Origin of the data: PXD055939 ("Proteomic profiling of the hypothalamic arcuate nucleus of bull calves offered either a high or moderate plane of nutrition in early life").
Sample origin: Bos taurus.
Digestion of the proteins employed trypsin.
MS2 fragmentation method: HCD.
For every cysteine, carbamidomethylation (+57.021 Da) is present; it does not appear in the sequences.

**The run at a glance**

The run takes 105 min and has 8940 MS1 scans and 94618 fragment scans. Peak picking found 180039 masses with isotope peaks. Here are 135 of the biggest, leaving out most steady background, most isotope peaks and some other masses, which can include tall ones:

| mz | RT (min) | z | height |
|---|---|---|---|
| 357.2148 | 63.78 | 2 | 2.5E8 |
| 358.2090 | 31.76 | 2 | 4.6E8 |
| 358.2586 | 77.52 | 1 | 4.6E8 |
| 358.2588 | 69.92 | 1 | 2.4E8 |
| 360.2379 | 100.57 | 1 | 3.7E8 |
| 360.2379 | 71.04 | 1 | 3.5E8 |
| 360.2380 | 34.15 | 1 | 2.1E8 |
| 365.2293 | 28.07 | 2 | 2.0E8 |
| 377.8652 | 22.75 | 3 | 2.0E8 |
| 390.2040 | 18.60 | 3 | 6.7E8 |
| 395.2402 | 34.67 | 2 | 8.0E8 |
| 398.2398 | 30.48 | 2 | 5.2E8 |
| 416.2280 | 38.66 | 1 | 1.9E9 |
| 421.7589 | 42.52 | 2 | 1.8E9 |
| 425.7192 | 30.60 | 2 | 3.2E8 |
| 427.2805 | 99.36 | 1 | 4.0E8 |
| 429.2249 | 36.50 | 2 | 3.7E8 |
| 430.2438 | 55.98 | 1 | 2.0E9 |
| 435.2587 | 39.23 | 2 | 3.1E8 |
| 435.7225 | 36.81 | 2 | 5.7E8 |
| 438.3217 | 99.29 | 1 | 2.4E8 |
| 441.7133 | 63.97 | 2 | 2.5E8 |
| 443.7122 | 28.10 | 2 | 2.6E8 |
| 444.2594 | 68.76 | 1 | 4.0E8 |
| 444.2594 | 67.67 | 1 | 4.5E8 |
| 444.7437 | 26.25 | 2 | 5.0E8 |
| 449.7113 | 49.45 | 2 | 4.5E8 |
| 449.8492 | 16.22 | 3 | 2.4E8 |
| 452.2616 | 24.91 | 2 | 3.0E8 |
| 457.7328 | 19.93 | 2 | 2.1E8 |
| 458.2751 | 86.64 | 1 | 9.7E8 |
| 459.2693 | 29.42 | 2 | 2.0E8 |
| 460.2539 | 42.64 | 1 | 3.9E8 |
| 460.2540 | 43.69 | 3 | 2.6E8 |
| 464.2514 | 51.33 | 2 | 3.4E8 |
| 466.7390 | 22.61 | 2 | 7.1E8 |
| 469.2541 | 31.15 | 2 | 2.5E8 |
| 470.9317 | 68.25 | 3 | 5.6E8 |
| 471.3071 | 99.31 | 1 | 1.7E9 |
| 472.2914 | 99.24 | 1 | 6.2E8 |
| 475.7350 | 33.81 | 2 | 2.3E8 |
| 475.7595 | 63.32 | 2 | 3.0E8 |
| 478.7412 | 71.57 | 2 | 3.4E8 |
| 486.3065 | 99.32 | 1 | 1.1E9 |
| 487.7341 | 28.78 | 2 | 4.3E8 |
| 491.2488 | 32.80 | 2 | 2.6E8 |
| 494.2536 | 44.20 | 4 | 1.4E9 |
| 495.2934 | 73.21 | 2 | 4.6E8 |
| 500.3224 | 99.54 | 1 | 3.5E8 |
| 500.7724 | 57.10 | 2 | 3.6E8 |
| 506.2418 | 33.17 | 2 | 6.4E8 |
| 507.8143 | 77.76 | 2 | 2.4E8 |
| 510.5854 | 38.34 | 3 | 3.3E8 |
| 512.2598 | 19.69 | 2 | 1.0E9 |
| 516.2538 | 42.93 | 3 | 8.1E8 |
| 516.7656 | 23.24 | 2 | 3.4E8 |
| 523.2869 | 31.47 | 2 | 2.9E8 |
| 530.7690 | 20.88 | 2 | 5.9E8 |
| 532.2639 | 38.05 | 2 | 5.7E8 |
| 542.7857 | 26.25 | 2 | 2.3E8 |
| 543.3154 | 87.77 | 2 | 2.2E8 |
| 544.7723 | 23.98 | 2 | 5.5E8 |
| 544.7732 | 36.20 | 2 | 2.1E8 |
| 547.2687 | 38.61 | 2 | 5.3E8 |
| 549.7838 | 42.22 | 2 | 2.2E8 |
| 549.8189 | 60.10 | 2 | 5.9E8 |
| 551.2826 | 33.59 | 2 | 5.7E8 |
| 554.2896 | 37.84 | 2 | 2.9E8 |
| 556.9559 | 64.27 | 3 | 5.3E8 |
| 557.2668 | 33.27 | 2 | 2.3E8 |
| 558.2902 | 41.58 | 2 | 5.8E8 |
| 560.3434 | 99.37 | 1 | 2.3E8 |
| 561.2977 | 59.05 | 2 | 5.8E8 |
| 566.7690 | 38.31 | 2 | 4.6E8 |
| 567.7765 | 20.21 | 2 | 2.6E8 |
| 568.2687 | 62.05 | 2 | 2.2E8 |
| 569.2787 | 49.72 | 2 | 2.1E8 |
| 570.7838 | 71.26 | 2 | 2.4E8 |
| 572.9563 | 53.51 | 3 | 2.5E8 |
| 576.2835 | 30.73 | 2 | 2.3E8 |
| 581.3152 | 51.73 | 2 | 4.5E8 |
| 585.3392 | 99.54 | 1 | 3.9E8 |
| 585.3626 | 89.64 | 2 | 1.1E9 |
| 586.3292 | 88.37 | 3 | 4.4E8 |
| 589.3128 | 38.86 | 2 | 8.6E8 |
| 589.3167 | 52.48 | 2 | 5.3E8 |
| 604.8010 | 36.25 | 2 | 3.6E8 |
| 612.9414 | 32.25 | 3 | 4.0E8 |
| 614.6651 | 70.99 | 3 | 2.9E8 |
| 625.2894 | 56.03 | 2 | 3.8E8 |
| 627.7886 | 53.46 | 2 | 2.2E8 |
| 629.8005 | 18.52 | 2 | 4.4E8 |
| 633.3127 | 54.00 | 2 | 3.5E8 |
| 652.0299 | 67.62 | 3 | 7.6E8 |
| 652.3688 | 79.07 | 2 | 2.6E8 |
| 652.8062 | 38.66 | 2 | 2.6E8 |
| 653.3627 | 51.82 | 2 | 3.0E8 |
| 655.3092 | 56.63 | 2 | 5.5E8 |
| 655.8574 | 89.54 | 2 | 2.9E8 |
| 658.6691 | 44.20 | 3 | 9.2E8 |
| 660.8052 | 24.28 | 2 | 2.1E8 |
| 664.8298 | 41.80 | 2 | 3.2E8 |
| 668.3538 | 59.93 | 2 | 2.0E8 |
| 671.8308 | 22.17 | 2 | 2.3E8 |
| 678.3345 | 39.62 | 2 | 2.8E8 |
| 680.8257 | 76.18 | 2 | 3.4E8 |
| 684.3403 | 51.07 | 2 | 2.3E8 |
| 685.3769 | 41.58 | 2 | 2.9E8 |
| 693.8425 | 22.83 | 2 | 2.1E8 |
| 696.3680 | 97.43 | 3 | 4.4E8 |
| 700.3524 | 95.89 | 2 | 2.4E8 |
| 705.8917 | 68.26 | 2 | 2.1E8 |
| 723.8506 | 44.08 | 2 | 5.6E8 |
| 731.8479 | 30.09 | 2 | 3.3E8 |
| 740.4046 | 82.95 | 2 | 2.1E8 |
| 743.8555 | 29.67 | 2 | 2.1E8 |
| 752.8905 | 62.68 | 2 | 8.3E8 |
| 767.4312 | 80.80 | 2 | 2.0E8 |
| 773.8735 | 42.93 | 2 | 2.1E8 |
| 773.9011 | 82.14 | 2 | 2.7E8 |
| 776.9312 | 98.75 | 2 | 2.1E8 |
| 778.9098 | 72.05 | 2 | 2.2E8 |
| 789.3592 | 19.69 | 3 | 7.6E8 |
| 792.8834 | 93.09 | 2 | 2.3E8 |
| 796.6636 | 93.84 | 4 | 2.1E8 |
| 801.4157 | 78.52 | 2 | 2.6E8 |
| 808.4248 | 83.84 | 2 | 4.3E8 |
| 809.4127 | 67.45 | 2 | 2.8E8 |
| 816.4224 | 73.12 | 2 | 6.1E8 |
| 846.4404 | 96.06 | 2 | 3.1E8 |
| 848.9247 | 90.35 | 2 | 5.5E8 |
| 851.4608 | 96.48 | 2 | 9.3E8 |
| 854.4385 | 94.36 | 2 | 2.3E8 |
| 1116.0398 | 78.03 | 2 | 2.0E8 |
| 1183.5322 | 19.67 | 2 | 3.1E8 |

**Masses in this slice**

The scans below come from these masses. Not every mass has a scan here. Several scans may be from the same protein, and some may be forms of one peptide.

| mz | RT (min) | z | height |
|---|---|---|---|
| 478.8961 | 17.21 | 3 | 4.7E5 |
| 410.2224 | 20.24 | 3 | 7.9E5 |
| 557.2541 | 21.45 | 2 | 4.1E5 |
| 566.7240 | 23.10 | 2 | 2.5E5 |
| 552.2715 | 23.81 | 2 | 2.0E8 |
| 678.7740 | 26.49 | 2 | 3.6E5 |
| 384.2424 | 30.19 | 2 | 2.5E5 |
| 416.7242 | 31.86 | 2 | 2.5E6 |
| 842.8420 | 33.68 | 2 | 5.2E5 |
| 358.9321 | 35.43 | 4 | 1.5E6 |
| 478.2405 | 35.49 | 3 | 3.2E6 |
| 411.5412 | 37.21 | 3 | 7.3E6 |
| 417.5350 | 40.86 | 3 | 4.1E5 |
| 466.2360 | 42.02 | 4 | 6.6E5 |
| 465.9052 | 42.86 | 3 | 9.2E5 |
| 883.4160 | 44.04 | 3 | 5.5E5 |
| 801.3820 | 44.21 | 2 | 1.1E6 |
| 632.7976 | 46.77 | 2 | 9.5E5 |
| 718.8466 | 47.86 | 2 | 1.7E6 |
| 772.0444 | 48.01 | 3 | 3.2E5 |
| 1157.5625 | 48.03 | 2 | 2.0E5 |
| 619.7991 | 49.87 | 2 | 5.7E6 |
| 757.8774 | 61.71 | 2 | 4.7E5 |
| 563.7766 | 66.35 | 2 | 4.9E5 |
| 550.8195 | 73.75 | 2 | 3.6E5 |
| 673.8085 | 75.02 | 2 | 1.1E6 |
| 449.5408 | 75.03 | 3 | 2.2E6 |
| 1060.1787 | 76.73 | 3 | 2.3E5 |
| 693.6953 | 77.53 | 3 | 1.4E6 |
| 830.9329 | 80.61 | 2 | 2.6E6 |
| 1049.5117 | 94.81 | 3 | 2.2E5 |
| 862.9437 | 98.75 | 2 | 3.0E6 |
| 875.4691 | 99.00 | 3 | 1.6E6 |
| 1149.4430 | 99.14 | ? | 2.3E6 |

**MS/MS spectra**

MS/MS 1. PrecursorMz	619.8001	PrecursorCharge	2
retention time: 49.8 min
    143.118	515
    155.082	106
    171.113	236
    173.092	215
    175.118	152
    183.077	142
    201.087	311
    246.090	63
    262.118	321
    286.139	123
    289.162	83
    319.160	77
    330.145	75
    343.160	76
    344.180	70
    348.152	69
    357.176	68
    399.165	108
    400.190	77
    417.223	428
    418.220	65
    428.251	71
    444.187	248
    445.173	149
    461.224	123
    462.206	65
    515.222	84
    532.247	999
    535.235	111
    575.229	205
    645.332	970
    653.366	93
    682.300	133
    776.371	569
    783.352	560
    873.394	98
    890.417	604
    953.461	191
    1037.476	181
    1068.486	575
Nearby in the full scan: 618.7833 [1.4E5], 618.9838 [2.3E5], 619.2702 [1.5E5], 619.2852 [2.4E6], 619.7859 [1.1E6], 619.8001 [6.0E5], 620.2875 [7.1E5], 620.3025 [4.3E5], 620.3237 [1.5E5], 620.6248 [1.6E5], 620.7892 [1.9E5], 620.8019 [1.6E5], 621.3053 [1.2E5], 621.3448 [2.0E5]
ID: AVDGITFSEGDK
Probability correct: 99%
Alternatives: -
Assigned peaks:
- 143.118: a2
- 171.113: b2
- 286.139: b3
- 319.160: y3
- 343.160: b4
- 535.235: y5
- 682.300: y6
- 783.352: y7
- 953.461: y9
- 1068.486: y10

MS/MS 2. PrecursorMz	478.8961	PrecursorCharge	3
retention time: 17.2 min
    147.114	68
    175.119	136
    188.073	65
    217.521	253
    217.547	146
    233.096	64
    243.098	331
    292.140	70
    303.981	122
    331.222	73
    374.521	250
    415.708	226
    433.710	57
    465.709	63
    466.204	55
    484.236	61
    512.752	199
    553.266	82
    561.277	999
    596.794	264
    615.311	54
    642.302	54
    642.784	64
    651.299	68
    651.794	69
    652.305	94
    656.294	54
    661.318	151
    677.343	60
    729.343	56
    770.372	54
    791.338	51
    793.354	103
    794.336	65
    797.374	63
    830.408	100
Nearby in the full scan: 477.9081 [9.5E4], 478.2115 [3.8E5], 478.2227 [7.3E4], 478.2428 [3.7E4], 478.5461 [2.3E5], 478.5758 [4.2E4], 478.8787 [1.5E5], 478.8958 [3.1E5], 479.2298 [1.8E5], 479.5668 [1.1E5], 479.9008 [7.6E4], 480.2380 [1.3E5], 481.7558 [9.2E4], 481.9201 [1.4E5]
ID: [+42.0106]-AEAPGHPGSEERR
Probability correct: 99%
Alternatives: -
Assigned peaks:
- 175.119: y1
- 243.098: b2
- 292.140: int PGH
- 331.222: y2
- 374.521: y10+++
- 415.708: y7++
- 484.236: y8++
- 512.752: y9++
- 561.277: y10++
- 596.794: y11++
- 652.305: y12-H2O++
- 661.318: y12++
- 830.408: y7

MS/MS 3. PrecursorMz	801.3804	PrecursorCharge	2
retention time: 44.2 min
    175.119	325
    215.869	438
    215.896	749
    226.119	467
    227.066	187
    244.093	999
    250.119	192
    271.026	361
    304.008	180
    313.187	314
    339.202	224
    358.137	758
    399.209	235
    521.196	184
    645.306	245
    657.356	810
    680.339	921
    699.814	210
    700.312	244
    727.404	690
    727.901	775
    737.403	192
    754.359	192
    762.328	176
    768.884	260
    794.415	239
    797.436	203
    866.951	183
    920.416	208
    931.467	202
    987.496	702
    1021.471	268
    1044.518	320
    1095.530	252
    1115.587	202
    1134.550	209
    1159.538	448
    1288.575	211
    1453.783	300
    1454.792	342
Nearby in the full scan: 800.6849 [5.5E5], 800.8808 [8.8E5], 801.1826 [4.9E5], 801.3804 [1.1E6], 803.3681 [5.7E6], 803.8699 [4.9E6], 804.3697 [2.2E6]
ID: none found

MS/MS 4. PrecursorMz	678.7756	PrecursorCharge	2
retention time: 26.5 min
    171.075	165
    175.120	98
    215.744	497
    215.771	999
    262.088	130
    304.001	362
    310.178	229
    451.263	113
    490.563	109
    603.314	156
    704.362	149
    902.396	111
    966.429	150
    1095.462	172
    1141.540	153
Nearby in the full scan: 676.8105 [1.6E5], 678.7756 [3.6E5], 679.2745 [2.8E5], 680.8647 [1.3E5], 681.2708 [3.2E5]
ID: CTEDM[+15.9949]TADELR
Probability correct: 99%
Alternatives: -
Assigned peaks:
- 175.120: y1
- 262.088: b2
- 603.314: y5
- 704.362: y6
- 966.429: y8
- 1095.462: y9

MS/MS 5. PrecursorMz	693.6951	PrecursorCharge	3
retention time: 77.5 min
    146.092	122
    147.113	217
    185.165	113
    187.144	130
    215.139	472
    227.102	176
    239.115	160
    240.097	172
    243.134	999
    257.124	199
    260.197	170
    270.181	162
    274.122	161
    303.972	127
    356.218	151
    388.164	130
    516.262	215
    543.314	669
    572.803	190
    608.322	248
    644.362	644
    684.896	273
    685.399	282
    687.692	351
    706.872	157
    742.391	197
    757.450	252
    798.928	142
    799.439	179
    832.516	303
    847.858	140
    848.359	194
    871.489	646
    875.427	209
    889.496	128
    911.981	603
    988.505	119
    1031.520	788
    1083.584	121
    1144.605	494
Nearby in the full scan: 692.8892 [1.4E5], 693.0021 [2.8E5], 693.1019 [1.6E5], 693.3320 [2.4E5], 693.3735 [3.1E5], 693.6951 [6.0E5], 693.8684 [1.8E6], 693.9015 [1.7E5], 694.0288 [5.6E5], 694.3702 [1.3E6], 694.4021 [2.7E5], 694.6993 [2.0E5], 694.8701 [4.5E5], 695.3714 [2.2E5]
ID: QQPELASELGHSLNESVLK
Probability correct: 90%
Alternatives: -
Assigned peaks:
- 147.113: y1
- 215.139: y4-NH3++
- 239.115: b2-H2O
- 240.097: b2-NH3
- 257.124: b2
- 260.197: y2
- 608.322: y17+++
- 687.692: prec-H2O+++
- 706.872: y13++
- 742.391: y14++
- 798.928: y15++
- 871.489: y8-H2O
- 889.496: y8
- 911.981: y17++
- 1083.584: y10

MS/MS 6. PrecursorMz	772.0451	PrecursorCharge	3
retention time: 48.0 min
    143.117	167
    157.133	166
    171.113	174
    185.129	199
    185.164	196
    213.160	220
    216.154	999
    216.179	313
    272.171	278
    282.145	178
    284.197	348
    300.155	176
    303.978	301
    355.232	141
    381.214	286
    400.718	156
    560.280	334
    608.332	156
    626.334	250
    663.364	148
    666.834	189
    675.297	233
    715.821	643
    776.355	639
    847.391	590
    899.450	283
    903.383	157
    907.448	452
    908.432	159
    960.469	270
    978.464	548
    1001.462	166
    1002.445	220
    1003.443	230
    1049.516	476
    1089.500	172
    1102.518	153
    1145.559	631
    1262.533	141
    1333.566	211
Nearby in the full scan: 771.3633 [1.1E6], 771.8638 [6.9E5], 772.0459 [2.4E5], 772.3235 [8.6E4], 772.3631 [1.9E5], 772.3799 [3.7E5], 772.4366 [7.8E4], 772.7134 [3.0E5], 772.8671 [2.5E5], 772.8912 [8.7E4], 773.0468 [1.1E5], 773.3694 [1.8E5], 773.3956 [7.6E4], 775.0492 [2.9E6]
ID: VLSQPTPSSAGEAELATDQQER
Probability correct: 90%
Alternatives: -
Assigned peaks:
- 185.164: a2
- 213.160: b2
- 560.280: y4
- 608.332: b6-H2O
- 675.297: y5
- 776.355: y6
- 847.391: y7
- 960.469: y8

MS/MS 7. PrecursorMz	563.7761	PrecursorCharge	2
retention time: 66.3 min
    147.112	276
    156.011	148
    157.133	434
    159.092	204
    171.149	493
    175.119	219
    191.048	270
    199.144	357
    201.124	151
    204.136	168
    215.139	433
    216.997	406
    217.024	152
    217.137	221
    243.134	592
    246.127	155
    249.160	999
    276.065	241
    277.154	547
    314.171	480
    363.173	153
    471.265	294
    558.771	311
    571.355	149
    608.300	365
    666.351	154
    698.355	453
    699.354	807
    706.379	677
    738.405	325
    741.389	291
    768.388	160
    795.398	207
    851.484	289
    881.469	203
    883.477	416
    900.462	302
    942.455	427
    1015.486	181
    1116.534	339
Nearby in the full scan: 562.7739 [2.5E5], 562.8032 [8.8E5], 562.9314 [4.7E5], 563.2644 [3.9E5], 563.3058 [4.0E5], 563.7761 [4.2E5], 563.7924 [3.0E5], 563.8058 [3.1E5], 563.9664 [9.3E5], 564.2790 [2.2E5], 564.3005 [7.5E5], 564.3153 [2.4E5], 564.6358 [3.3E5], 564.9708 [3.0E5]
ID: DCIELFTTK
Probability correct: 90%
Alternatives: -
Assigned peaks:
- 147.112: y1
- 276.065: b2
- 738.405: y6
- 851.484: y7
Likely co-fragmented peptide: YLVVVTDGHPLEGYK/3 at m/z 563.97, with b2 277.154, y6 706.379, y8 900.462, y9 1015.486, y10 1116.534

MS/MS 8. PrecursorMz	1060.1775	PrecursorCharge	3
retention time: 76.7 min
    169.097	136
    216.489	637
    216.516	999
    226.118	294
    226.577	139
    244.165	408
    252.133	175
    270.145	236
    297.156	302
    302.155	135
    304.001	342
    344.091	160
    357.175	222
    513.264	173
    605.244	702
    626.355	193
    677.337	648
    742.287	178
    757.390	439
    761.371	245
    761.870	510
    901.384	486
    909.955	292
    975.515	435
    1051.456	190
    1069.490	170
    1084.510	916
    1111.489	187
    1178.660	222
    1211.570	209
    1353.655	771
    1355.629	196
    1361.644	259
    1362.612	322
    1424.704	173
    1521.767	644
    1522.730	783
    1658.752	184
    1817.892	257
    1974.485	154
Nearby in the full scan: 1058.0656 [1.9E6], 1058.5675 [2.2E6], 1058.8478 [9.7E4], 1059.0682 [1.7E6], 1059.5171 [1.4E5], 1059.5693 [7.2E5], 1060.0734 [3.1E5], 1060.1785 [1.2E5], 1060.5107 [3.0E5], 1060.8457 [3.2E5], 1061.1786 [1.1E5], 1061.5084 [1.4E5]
ID: IQDVGLMPM[+15.9949]GGM[+15.9949]VPGAAPAPTAPEAAEEDVPK
Probability correct: 90%
Alternatives: -
Assigned peaks:
- 226.118: int PGA
- 244.165: y2
- 252.133: int APT-H2O
- 270.145: int APT
- 297.156: int PGAA
- 302.155: int GLM
- 357.175: b3
- 513.264: b5
- 605.244: int PM[+15.9949]GGM[+15.9949]V
- 626.355: b6
- 677.337: y13++
- 757.390: b7
- 761.371: y15++
- 1084.510: y10
- 1211.570: y25++
- 1353.655: y13
- 1361.644: b13
- 1424.704: y14
- 1521.767: y15
- 1817.892: y19

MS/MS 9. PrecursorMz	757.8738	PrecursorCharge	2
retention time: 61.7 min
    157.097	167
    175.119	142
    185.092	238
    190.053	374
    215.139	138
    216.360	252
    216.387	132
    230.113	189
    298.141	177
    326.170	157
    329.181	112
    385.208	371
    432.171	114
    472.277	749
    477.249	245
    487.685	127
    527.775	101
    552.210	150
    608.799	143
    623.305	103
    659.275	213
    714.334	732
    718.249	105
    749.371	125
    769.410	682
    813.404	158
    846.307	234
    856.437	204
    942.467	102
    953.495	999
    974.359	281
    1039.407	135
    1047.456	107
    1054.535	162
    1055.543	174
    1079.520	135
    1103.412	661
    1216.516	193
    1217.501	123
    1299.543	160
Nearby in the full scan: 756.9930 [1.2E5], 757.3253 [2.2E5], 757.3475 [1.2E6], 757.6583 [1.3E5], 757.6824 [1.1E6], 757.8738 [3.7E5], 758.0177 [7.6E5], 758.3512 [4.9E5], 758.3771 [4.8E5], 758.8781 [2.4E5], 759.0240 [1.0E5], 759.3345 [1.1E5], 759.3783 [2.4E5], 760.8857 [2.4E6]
ID: TQVMELVPPANCR
Probability correct: 99%
Alternatives: -
Assigned peaks:
- 175.119: y1
- 230.113: b2
- 329.181: b3
- 714.334: y6
- 813.404: y7

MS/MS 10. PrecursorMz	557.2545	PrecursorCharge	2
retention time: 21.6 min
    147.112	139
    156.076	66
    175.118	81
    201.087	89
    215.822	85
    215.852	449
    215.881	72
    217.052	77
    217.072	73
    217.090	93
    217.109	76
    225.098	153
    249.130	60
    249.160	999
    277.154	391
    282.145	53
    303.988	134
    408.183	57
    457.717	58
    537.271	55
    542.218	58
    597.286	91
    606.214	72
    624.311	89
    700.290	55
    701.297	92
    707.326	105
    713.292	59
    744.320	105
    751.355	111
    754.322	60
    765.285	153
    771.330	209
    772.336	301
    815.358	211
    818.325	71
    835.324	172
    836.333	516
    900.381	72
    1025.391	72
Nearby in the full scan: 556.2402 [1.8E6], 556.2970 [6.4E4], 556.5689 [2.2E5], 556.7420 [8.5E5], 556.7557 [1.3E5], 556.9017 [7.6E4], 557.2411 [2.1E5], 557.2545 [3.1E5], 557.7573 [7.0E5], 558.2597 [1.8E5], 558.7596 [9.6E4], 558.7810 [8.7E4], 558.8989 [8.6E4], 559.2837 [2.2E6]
ID: VNEM[+15.9949]SSFQR
Probability correct: 90%
Alternatives: -
Assigned peaks:
- 175.118: y1
- 537.271: y4
- 624.311: y5
- 754.322: y6-NH3
- 771.330: y6
- 900.381: y7

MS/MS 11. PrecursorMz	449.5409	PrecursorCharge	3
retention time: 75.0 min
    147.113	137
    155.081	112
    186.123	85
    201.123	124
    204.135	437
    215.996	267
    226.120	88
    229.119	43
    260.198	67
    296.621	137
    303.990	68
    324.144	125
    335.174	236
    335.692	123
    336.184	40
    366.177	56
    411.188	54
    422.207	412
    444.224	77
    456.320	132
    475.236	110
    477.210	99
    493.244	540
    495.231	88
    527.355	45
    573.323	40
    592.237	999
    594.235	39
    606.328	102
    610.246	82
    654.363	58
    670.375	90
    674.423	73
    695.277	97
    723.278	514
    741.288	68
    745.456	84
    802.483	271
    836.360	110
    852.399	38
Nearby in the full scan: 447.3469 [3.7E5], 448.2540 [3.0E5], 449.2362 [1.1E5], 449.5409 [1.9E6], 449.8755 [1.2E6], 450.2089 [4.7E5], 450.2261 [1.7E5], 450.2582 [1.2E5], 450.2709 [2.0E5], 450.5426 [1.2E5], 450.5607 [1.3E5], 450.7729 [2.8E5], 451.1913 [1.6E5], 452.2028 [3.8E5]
ID: EDLHDMLASMGK
Probability correct: 99%
Alternatives: -
Assigned peaks:
- 147.113: y1
- 186.123: y2-H2O
- 201.123: int DL-CO
- 204.135: y2
- 229.119: int DL
- 296.621: b5-H2O++
- 335.174: y3
- 366.177: int DLH
- 422.207: y4
- 475.236: y5-H2O
- 477.210: b4-H2O
- 493.244: y5
- 495.231: y9++
- 592.237: b5-H2O
- 606.328: y6
- 610.246: b5
- 723.278: b6-H2O
- 741.288: b6
- 836.360: b7-H2O
- 852.399: y8

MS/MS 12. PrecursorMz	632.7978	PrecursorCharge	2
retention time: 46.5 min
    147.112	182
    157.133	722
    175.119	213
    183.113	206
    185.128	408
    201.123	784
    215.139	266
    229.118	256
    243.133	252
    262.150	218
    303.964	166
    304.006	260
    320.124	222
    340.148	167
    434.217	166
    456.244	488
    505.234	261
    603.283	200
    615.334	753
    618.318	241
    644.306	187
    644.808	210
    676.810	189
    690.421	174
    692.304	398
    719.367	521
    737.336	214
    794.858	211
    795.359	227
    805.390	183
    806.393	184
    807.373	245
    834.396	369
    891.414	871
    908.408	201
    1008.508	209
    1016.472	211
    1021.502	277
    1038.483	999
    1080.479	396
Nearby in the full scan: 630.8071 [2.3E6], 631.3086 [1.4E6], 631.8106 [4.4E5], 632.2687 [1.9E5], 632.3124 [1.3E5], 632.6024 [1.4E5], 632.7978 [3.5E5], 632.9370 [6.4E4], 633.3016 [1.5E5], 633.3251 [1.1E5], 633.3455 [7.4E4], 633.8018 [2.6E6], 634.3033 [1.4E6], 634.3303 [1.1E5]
ID: ALGDTGFM[+15.9949]PPDK
Probability correct: 99%
Alternatives: -
Assigned peaks:
- 147.112: y1
- 157.133: a2
- 185.128: b2
- 456.244: y4
- 603.283: y5
- 644.306: b7-H2O
- 807.373: y7
- 908.408: y8
- 1016.472: y10-CH4SO
- 1080.479: y10

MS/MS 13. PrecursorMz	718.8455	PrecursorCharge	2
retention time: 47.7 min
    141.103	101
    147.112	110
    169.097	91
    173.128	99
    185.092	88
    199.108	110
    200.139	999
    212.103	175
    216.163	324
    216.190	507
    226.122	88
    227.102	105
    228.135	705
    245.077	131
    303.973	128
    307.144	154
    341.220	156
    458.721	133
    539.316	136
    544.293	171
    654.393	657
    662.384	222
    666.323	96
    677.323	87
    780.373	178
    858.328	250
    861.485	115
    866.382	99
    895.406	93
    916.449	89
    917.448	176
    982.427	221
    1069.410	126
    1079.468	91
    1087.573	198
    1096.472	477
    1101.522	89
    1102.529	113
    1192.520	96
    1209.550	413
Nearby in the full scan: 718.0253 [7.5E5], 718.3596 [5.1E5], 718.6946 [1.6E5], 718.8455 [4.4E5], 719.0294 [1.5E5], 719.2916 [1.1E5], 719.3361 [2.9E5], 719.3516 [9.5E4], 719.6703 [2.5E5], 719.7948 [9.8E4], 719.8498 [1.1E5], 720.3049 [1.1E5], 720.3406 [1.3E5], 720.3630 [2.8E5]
ID: NIINSDGGPYVCK
Probability correct: 99%
Alternatives: -
Assigned peaks:
- 147.112: y1
- 200.139: a2
- 212.103: int GGP
- 228.135: b2
- 307.144: y2
- 341.220: b3
- 666.323: y5
- 780.373: y7
- 895.406: y8
- 982.427: y9
- 1096.472: y10
- 1192.520: y11-NH3
- 1209.550: y11
Likely co-fragmented peptide: HYSPEDEPNPEAQPIAAYK/3 at m/z 719.34, with y6 662.384, b7 858.328, y8 861.485, y10 1087.573

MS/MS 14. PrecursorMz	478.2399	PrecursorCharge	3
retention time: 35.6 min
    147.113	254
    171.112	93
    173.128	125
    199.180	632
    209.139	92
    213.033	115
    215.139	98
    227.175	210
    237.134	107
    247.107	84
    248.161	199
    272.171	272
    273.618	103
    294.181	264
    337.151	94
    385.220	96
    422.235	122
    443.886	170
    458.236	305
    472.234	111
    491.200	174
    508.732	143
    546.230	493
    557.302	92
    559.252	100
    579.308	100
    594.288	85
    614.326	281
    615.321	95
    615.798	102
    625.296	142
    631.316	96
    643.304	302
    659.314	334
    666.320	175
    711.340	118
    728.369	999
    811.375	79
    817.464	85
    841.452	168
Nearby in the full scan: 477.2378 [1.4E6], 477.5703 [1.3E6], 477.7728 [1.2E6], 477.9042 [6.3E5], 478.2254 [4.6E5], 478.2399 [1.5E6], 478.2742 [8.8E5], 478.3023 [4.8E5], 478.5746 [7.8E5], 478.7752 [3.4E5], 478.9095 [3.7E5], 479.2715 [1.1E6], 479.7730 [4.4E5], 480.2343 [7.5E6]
ID: EYDRLLEEHTK
Probability correct: 90%
Alternatives: -
Assigned peaks:
- 147.113: y1
- 248.161: y2
- 273.618: b4-H2O++
- 385.220: y3
- 472.234: prec-H2O+++
- 546.230: b4-H2O
- 625.296: y5-H2O
- 643.304: y5
- 659.314: b5-H2O

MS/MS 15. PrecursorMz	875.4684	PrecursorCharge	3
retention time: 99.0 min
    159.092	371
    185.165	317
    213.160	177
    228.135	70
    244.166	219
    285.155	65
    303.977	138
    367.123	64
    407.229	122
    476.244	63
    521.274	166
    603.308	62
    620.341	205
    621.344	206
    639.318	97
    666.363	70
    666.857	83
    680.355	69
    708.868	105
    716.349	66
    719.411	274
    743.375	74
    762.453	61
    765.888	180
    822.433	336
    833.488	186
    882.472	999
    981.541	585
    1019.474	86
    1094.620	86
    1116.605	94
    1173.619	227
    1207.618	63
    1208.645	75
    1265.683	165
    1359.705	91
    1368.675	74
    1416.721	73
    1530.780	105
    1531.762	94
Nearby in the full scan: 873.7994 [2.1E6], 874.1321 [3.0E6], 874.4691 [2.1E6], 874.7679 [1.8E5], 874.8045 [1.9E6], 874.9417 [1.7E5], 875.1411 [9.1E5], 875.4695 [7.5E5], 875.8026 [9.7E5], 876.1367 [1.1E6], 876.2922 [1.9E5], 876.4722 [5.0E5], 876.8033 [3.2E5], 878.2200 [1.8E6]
ID: LVEGILHAPDAGWGNLVYVVNYPK
Probability correct: 99%
Alternatives: -
Assigned peaks:
- 159.092: imm W
- 185.165: a2
- 213.160: b2
- 228.135: int NL
- 244.166: y2
- 285.155: int GNL
- 407.229: y3
- 521.274: y4
- 603.308: y5-NH3
- 620.341: y5
- 680.355: b13++
- 708.868: b14++
- 719.411: y6
- 762.453: b7
- 765.888: b15++
- 822.433: b16++
- 833.488: b8
- 882.472: y7
- 981.541: y8
- 1094.620: y9
- 1116.605: b11
- 1173.619: b12
- 1265.683: y11
- 1359.705: b13
- 1416.721: b14
- 1530.780: b15

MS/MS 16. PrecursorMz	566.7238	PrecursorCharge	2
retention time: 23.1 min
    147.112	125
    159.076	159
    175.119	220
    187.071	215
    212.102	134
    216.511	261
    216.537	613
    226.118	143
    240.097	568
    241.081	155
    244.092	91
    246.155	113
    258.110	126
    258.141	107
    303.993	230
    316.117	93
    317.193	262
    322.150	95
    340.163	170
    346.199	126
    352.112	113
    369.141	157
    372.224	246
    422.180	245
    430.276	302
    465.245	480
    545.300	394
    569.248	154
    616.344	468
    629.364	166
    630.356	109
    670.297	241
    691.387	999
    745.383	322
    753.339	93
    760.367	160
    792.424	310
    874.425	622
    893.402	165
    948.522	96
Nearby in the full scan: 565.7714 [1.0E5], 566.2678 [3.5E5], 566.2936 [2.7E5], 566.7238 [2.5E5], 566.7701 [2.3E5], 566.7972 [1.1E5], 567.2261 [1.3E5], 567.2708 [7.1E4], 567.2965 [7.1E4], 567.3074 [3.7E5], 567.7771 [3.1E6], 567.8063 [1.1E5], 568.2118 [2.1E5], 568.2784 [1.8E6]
ID: GEEM[+15.9949]TFSCR
Probability correct: 90%
Alternatives: -
Assigned peaks:
- 159.076: a2
- 175.119: y1
- 187.071: b2
- 316.117: b3
- 422.180: y3
- 569.248: y4
- 670.297: y5
Likely co-fragmented peptide: EQEEADIAAR/2 at m/z 566.27, with y2 246.155, b2 258.110, y3 317.193, y4 430.276, y5 545.300, y6 616.344, y7 745.383, y8 874.425

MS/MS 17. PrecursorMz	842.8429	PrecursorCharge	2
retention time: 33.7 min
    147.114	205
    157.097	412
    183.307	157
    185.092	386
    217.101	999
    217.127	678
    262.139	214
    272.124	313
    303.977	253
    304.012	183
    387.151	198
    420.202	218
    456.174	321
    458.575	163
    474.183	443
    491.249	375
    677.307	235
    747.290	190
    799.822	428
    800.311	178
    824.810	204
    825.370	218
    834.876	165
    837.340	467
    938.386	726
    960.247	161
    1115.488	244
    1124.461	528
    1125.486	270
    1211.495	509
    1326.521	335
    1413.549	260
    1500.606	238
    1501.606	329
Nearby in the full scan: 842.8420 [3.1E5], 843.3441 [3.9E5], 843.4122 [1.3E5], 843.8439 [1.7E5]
ID: SPSSDSWTCADASADK
Probability correct: 99%
Alternatives: -
Assigned peaks:
- 147.114: y1
- 157.097: a2
- 185.092: b2
- 262.139: y2
- 272.124: b3
- 387.151: int PSSD
- 420.202: y4
- 456.174: b5-H2O
- 474.183: b5
- 491.249: y5
- 677.307: y7
- 747.290: b7
- 837.340: y8
- 938.386: y9
- 1124.461: y10
- 1211.495: y11
- 1326.521: y12
- 1413.549: y13
- 1500.606: y14
- 1501.606: y14 13C

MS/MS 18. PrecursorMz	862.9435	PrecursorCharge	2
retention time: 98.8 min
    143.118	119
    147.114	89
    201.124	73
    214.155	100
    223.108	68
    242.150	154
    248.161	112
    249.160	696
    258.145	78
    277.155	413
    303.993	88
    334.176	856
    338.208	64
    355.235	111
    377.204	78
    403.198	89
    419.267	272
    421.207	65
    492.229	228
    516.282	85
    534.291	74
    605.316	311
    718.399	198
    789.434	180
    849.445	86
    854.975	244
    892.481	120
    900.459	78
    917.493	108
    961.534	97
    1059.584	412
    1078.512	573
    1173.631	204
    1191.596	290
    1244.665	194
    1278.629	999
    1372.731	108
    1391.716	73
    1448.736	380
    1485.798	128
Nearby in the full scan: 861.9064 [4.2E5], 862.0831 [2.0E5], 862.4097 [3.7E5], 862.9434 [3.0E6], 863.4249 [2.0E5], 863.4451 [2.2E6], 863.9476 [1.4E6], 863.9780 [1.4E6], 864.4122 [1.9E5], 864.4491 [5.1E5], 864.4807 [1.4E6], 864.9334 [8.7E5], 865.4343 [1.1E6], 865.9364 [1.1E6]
ID: LYGISLCQ[+0.9840]AILDETK
Probability correct: 99%
Alternatives: -
Assigned peaks:
- 147.114: y1
- 201.124: int IS
- 248.161: y2
- 249.160: a2
- 258.145: int GIS
- 277.155: b2
- 334.176: b3
- 377.204: y3
- 421.207: int YGIS
- 492.229: y4
- 516.282: b5-H2O
- 534.291: b5
- 605.316: y5
- 718.399: y6
- 789.434: y7
- 900.459: y8-H2O
- 1078.512: y9
- 1191.596: y10
- 1278.629: y11
- 1391.716: y12
- 1448.736: y13

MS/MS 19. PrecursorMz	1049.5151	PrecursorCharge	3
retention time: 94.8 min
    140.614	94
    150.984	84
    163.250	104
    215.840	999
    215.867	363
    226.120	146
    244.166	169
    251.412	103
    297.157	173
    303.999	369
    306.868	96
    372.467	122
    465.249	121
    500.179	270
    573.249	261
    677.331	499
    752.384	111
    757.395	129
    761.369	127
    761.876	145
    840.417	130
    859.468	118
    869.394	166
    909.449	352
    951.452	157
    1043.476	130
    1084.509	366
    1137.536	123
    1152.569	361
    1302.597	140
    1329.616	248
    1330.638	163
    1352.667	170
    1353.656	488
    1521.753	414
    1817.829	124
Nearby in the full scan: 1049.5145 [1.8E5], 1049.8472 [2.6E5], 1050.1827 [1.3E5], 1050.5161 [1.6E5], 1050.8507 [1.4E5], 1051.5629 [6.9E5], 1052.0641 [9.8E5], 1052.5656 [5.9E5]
Compared with scan 8, this peptide measures about 31.99 Da lighter. Recurring here: scan 8's b7, y2, y10, y13, y13++, y15 and y15++.
ID: IQDVGLMPMGGMVPGAAPAPTAPEAAEEDVPK
Probability correct: 60%
Alternatives: something else (40%)
Assigned peaks:
- 226.120: int PGA
- 244.166: y2
- 297.157: int PGAA
- 465.249: int PGAAPA
- 573.249: int PMGGMV
- 677.331: y13++
- 752.384: y15-H2O++
- 757.395: b7
- 761.369: y15++
- 761.876: y15++ 13C
- 840.417: y8-H2O
- 909.449: y19++
- 1084.509: y10
- 1137.536: y11-H2O
- 1329.616: b13
- 1353.656: y13
- 1521.753: y15

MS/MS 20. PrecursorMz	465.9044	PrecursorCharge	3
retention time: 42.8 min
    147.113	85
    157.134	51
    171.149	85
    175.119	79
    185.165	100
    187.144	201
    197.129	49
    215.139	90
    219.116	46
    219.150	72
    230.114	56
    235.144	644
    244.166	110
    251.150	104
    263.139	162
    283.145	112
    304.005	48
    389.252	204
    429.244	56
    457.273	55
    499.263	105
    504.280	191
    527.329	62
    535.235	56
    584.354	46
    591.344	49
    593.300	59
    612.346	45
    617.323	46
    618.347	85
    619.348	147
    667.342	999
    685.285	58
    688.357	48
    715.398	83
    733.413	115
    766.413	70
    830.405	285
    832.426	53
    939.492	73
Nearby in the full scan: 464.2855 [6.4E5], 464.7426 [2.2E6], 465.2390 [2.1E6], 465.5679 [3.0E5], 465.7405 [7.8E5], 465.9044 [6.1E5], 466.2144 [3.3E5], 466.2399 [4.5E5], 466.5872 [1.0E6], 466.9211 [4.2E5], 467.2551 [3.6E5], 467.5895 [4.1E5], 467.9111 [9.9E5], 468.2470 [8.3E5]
ID: RAVDGITFSEGDK via the M+1 peak
Probability correct: 65%
Alternatives: something else (35%)
Assigned peaks:
- 147.113: y1
- 499.263: b5
- 535.235: y5
- 584.354: a6
- 612.346: b6

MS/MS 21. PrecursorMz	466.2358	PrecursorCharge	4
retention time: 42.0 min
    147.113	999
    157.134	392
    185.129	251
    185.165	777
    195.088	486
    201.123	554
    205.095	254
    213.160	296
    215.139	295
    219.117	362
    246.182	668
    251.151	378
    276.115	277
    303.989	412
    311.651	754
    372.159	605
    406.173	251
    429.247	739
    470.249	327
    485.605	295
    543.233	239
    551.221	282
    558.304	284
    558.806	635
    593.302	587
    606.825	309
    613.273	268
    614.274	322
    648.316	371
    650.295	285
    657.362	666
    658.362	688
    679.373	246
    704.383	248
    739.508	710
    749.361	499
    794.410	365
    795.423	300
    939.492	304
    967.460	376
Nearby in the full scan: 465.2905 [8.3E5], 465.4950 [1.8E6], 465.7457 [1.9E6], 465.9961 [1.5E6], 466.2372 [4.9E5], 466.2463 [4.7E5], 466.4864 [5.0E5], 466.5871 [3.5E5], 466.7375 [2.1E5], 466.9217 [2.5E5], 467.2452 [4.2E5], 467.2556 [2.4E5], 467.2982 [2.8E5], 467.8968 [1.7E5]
ID: PDSHGGVPINHYQVDVK
Probability correct: 80%
Alternatives: something else (20%)
Assigned peaks:
- 147.113: y1
- 246.182: y2
- 276.115: b6++
- 551.221: b6
- 558.304: y9++
- 606.825: y10++
- 650.295: b7
- 704.383: y13-H2O++

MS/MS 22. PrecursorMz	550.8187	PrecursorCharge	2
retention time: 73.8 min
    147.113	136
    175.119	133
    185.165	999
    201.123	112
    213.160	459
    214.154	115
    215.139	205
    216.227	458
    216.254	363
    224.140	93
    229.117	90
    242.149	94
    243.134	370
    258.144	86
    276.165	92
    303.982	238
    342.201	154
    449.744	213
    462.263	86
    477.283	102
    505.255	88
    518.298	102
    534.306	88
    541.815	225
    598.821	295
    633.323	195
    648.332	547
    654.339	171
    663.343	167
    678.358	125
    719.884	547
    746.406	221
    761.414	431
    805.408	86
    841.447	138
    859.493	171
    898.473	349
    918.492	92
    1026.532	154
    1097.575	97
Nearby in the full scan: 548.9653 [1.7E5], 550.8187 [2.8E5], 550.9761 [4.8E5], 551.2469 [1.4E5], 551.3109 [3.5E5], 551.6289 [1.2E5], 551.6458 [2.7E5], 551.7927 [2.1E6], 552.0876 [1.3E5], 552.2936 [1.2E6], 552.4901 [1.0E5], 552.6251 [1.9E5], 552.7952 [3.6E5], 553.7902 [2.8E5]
ID: QLILDLETR
Probability correct: 99%
Alternatives: -
Assigned peaks:
- 175.119: y1
- 214.154: a2
- 224.140: b2-H2O
- 242.149: b2
- 276.165: y2
- 518.298: y4
- 541.815: prec-H2O++
- 633.323: y5
- 746.406: y6
- 859.493: y7
Likely co-fragmented peptide: LVLEVAQHLGESTVR/3 at m/z 550.98, with b2 213.160, y6 648.332, y7 761.414, y8 898.473, y9 1026.532, y10 1097.575

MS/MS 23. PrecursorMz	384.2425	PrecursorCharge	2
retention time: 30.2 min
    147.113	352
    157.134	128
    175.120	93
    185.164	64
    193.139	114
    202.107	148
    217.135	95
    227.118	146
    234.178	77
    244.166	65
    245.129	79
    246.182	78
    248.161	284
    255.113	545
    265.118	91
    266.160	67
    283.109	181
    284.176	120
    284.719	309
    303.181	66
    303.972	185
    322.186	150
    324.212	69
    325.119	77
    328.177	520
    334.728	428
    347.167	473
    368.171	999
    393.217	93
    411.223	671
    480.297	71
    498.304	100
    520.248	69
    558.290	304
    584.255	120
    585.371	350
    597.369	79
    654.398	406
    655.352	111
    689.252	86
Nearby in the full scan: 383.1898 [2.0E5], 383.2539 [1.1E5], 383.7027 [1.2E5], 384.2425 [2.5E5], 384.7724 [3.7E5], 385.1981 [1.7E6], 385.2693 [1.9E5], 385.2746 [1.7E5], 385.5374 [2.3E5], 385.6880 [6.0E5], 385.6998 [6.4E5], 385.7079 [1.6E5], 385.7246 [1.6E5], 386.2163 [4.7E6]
ID: LGVTLHK
Probability correct: 90%
Alternatives: -
Assigned peaks:
- 147.113: y1
- 266.160: y2-H2O
- 284.176: y2
- 480.297: y4-H2O
- 498.304: y4
- 597.369: y5
- 654.398: y6

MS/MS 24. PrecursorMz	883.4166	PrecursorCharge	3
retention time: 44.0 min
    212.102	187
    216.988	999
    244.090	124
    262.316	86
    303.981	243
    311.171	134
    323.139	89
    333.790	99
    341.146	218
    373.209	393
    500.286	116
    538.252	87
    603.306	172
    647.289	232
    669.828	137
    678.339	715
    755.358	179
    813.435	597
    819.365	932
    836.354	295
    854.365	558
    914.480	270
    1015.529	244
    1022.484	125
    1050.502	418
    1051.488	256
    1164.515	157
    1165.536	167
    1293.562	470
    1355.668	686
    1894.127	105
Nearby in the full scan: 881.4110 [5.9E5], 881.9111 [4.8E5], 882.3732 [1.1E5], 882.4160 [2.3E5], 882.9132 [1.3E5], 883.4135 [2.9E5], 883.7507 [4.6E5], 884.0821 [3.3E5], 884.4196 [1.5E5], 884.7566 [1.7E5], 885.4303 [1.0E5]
ID: ITNHEDGSPVNEPNETTPLTEPEK
Probability correct: 90%
Alternatives: -
Assigned peaks:
- 212.102: int PN
- 311.171: b3-H2O
- 341.146: int NEP
- 373.209: y3
- 603.306: y5
- 647.289: b12++
- 669.828: y12-NH3++
- 678.339: y12++
- 813.435: y7
- 836.354: b8-H2O
- 854.365: b8
- 914.480: y8
- 1015.529: y9
- 1164.515: b11
- 1293.562: b12
- 1355.668: y12

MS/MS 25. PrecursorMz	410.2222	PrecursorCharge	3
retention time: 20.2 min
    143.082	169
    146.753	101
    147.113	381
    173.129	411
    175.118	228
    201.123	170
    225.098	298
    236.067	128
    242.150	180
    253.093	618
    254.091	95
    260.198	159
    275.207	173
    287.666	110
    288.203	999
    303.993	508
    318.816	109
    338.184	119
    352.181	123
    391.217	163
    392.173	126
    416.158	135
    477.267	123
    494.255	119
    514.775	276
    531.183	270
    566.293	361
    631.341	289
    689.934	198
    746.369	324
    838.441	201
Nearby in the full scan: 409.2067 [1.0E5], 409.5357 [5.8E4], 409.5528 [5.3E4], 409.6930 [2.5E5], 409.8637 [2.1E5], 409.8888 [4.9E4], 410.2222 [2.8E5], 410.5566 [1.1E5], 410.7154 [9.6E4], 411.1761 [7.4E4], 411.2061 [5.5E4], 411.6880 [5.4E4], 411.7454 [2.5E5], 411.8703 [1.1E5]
ID: LQAAVDGPSDKK
Probability correct: 99%
Alternatives: -
Assigned peaks:
- 147.113: y1
- 242.150: b2
- 275.207: y2
- 287.666: y5++
- 477.267: y4
- 494.255: y10++
- 631.341: y6
- 746.369: y7

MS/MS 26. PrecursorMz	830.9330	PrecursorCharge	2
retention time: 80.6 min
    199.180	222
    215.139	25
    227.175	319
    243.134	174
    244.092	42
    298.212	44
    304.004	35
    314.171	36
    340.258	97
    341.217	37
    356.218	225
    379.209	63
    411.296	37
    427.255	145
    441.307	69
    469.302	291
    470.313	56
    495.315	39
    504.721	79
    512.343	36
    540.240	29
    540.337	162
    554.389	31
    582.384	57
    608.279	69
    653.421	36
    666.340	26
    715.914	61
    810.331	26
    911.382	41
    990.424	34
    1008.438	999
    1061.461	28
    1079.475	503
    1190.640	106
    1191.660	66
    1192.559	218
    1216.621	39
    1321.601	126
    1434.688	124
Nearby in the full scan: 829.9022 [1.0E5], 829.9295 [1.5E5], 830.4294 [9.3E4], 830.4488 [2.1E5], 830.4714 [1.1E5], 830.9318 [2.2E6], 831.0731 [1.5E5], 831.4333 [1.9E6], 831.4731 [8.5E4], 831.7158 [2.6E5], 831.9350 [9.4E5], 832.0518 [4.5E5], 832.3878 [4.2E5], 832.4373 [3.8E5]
ID: IILEIAPTSDNDFGR
Probability correct: 99%
Alternatives: -
Assigned peaks:
- 199.180: a2
- 215.139: int LE-CO
- 227.175: b2
- 243.134: int LE
- 314.171: int EIA
- 340.258: b3
- 356.218: int ILE
- 379.209: y3
- 427.255: int LEIA
- 441.307: a4
- 469.302: b4
- 504.721: y9++
- 540.240: y10++
- 554.389: a5
- 582.384: b5
- 608.279: y5
- 653.421: b6
- 810.331: y7
- 911.382: y8
- 990.424: y9-H2O
- 1008.438: y9
- 1061.461: y10-H2O
- 1079.475: y10
- 1192.559: y11
- 1321.601: y12
- 1434.688: y13

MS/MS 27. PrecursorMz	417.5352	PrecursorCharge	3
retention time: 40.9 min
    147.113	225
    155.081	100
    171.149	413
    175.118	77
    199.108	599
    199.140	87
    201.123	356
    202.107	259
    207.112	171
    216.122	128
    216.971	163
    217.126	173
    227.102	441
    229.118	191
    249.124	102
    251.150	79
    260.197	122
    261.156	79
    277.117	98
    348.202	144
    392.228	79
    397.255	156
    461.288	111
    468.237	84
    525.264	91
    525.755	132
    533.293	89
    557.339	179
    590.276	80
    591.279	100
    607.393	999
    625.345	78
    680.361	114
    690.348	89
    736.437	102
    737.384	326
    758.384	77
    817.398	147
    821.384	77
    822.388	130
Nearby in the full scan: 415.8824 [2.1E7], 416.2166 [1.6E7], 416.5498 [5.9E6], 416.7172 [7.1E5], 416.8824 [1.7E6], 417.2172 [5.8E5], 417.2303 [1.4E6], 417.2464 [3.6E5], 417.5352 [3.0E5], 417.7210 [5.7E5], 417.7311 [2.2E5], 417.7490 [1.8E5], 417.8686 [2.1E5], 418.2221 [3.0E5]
ID: AQSFSGDFVHR
Probability correct: 90%
Alternatives: -
Assigned peaks:
- 175.118: y1
- 590.276: y10++
- 817.398: y7

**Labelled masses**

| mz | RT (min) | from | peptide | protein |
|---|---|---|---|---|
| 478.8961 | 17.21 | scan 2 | [+42.0106]-AEAPGHPGSEERR | LSP1 |
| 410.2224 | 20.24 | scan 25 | LQAAVDGPSDKK | BCAP31 |
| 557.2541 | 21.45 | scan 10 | VNEM[+15.9949]SSFQR | ACSL3 |
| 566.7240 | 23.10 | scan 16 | GEEM[+15.9949]TFSCR | NCAM2 |
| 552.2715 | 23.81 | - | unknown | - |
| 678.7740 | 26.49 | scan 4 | CTEDM[+15.9949]TADELR | TARDBP |
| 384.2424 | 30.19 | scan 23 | LGVTLHK | TMEM87A |
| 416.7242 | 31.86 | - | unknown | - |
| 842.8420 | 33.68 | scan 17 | SPSSDSWTCADASADK | ARFGAP1 |
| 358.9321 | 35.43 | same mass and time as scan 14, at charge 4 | EYDRLLEEHTK | BCAP31 |
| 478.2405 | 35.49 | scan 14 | EYDRLLEEHTK | BCAP31 |
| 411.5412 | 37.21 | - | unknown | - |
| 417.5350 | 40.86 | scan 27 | AQSFSGDFVHR | TMEM87A |
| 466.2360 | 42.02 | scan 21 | PDSHGGVPINHYQVDVK (uncertain) | NCAM2, if the peptide is right |
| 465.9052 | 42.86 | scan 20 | RAVDGITFSEGDK via the M+1 peak (uncertain) | NCAM2, if the peptide is right |
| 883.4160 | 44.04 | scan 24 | ITNHEDGSPVNEPNETTPLTEPEK | NCAM2 |
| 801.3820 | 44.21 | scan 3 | unknown | - |
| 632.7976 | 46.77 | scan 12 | ALGDTGFM[+15.9949]PPDK | PGAM5 |
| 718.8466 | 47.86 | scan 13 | NIINSDGGPYVCK | NCAM2 |
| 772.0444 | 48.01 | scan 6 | VLSQPTPSSAGEAELATDQQER | HSPBP1 |
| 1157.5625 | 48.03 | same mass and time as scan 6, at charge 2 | VLSQPTPSSAGEAELATDQQER | HSPBP1 |
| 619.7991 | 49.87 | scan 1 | AVDGITFSEGDK | NCAM2 |
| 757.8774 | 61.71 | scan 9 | TQVMELVPPANCR | GAMT |
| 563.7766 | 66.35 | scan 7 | DCIELFTTK | USP15 |
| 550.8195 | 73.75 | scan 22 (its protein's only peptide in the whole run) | QLILDLETR | CASP9 (rests on one peptide) |
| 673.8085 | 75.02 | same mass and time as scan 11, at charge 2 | EDLHDMLASMGK | a variant or close relative of MYL9 |
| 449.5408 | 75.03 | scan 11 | EDLHDMLASMGK | a variant or close relative of MYL9 |
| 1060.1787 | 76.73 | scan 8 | IQDVGLMPM[+15.9949]GGM[+15.9949]VPGAAPAPTAPEAAEEDVPK | MRPL12 |
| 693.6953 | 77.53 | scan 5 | QQPELASELGHSLNESVLK | ARFGAP1 |
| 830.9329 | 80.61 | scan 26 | IILEIAPTSDNDFGR | NCAM2 |
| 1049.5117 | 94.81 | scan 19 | IQDVGLMPMGGMVPGAAPAPTAPEAAEEDVPK (uncertain) | MRPL12, if the peptide is right |
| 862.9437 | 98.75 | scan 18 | LYGISLCQ[+0.9840]AILDETK | ANXA1 |
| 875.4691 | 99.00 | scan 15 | LVEGILHAPDAGWGNLVYVVNYPK | TARDBP |
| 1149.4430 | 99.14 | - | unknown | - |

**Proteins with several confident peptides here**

- Scans 1, 13, 16, 24 and 26: 5 peptides of Neural cell adhesion molecule 2 (NCAM2, A0A3Q1MA33). These scans cover residues 225-233, 270-282, 337-348, 458-472 and 779-802 of its 837 residues. Scans 20 and 21 may belong here too.
- Scans 4 and 15: 2 peptides of TAR DNA-binding protein 43 (TARDBP, G3MX91). These scans cover residues 56-79 and 198-208 of its 414 residues.
- Scans 5 and 17: 2 peptides of ADP-ribosylation factor GTPase-activating protein 1 (ARFGAP1, F1MI54). These scans cover residues 245-263 and 350-365 of its 425 residues.
- Scans 14 and 25: 2 peptides of B-cell receptor-associated protein (BCAP31, Q5E9F1). These scans cover residues 221-243 of its 245 residues.
- Scans 23 and 27: 2 peptides of Transmembrane protein 87A (TMEM87A, A0AAA9TJA9). These scans cover residues 134-144 and 326-332 of its 556 residues.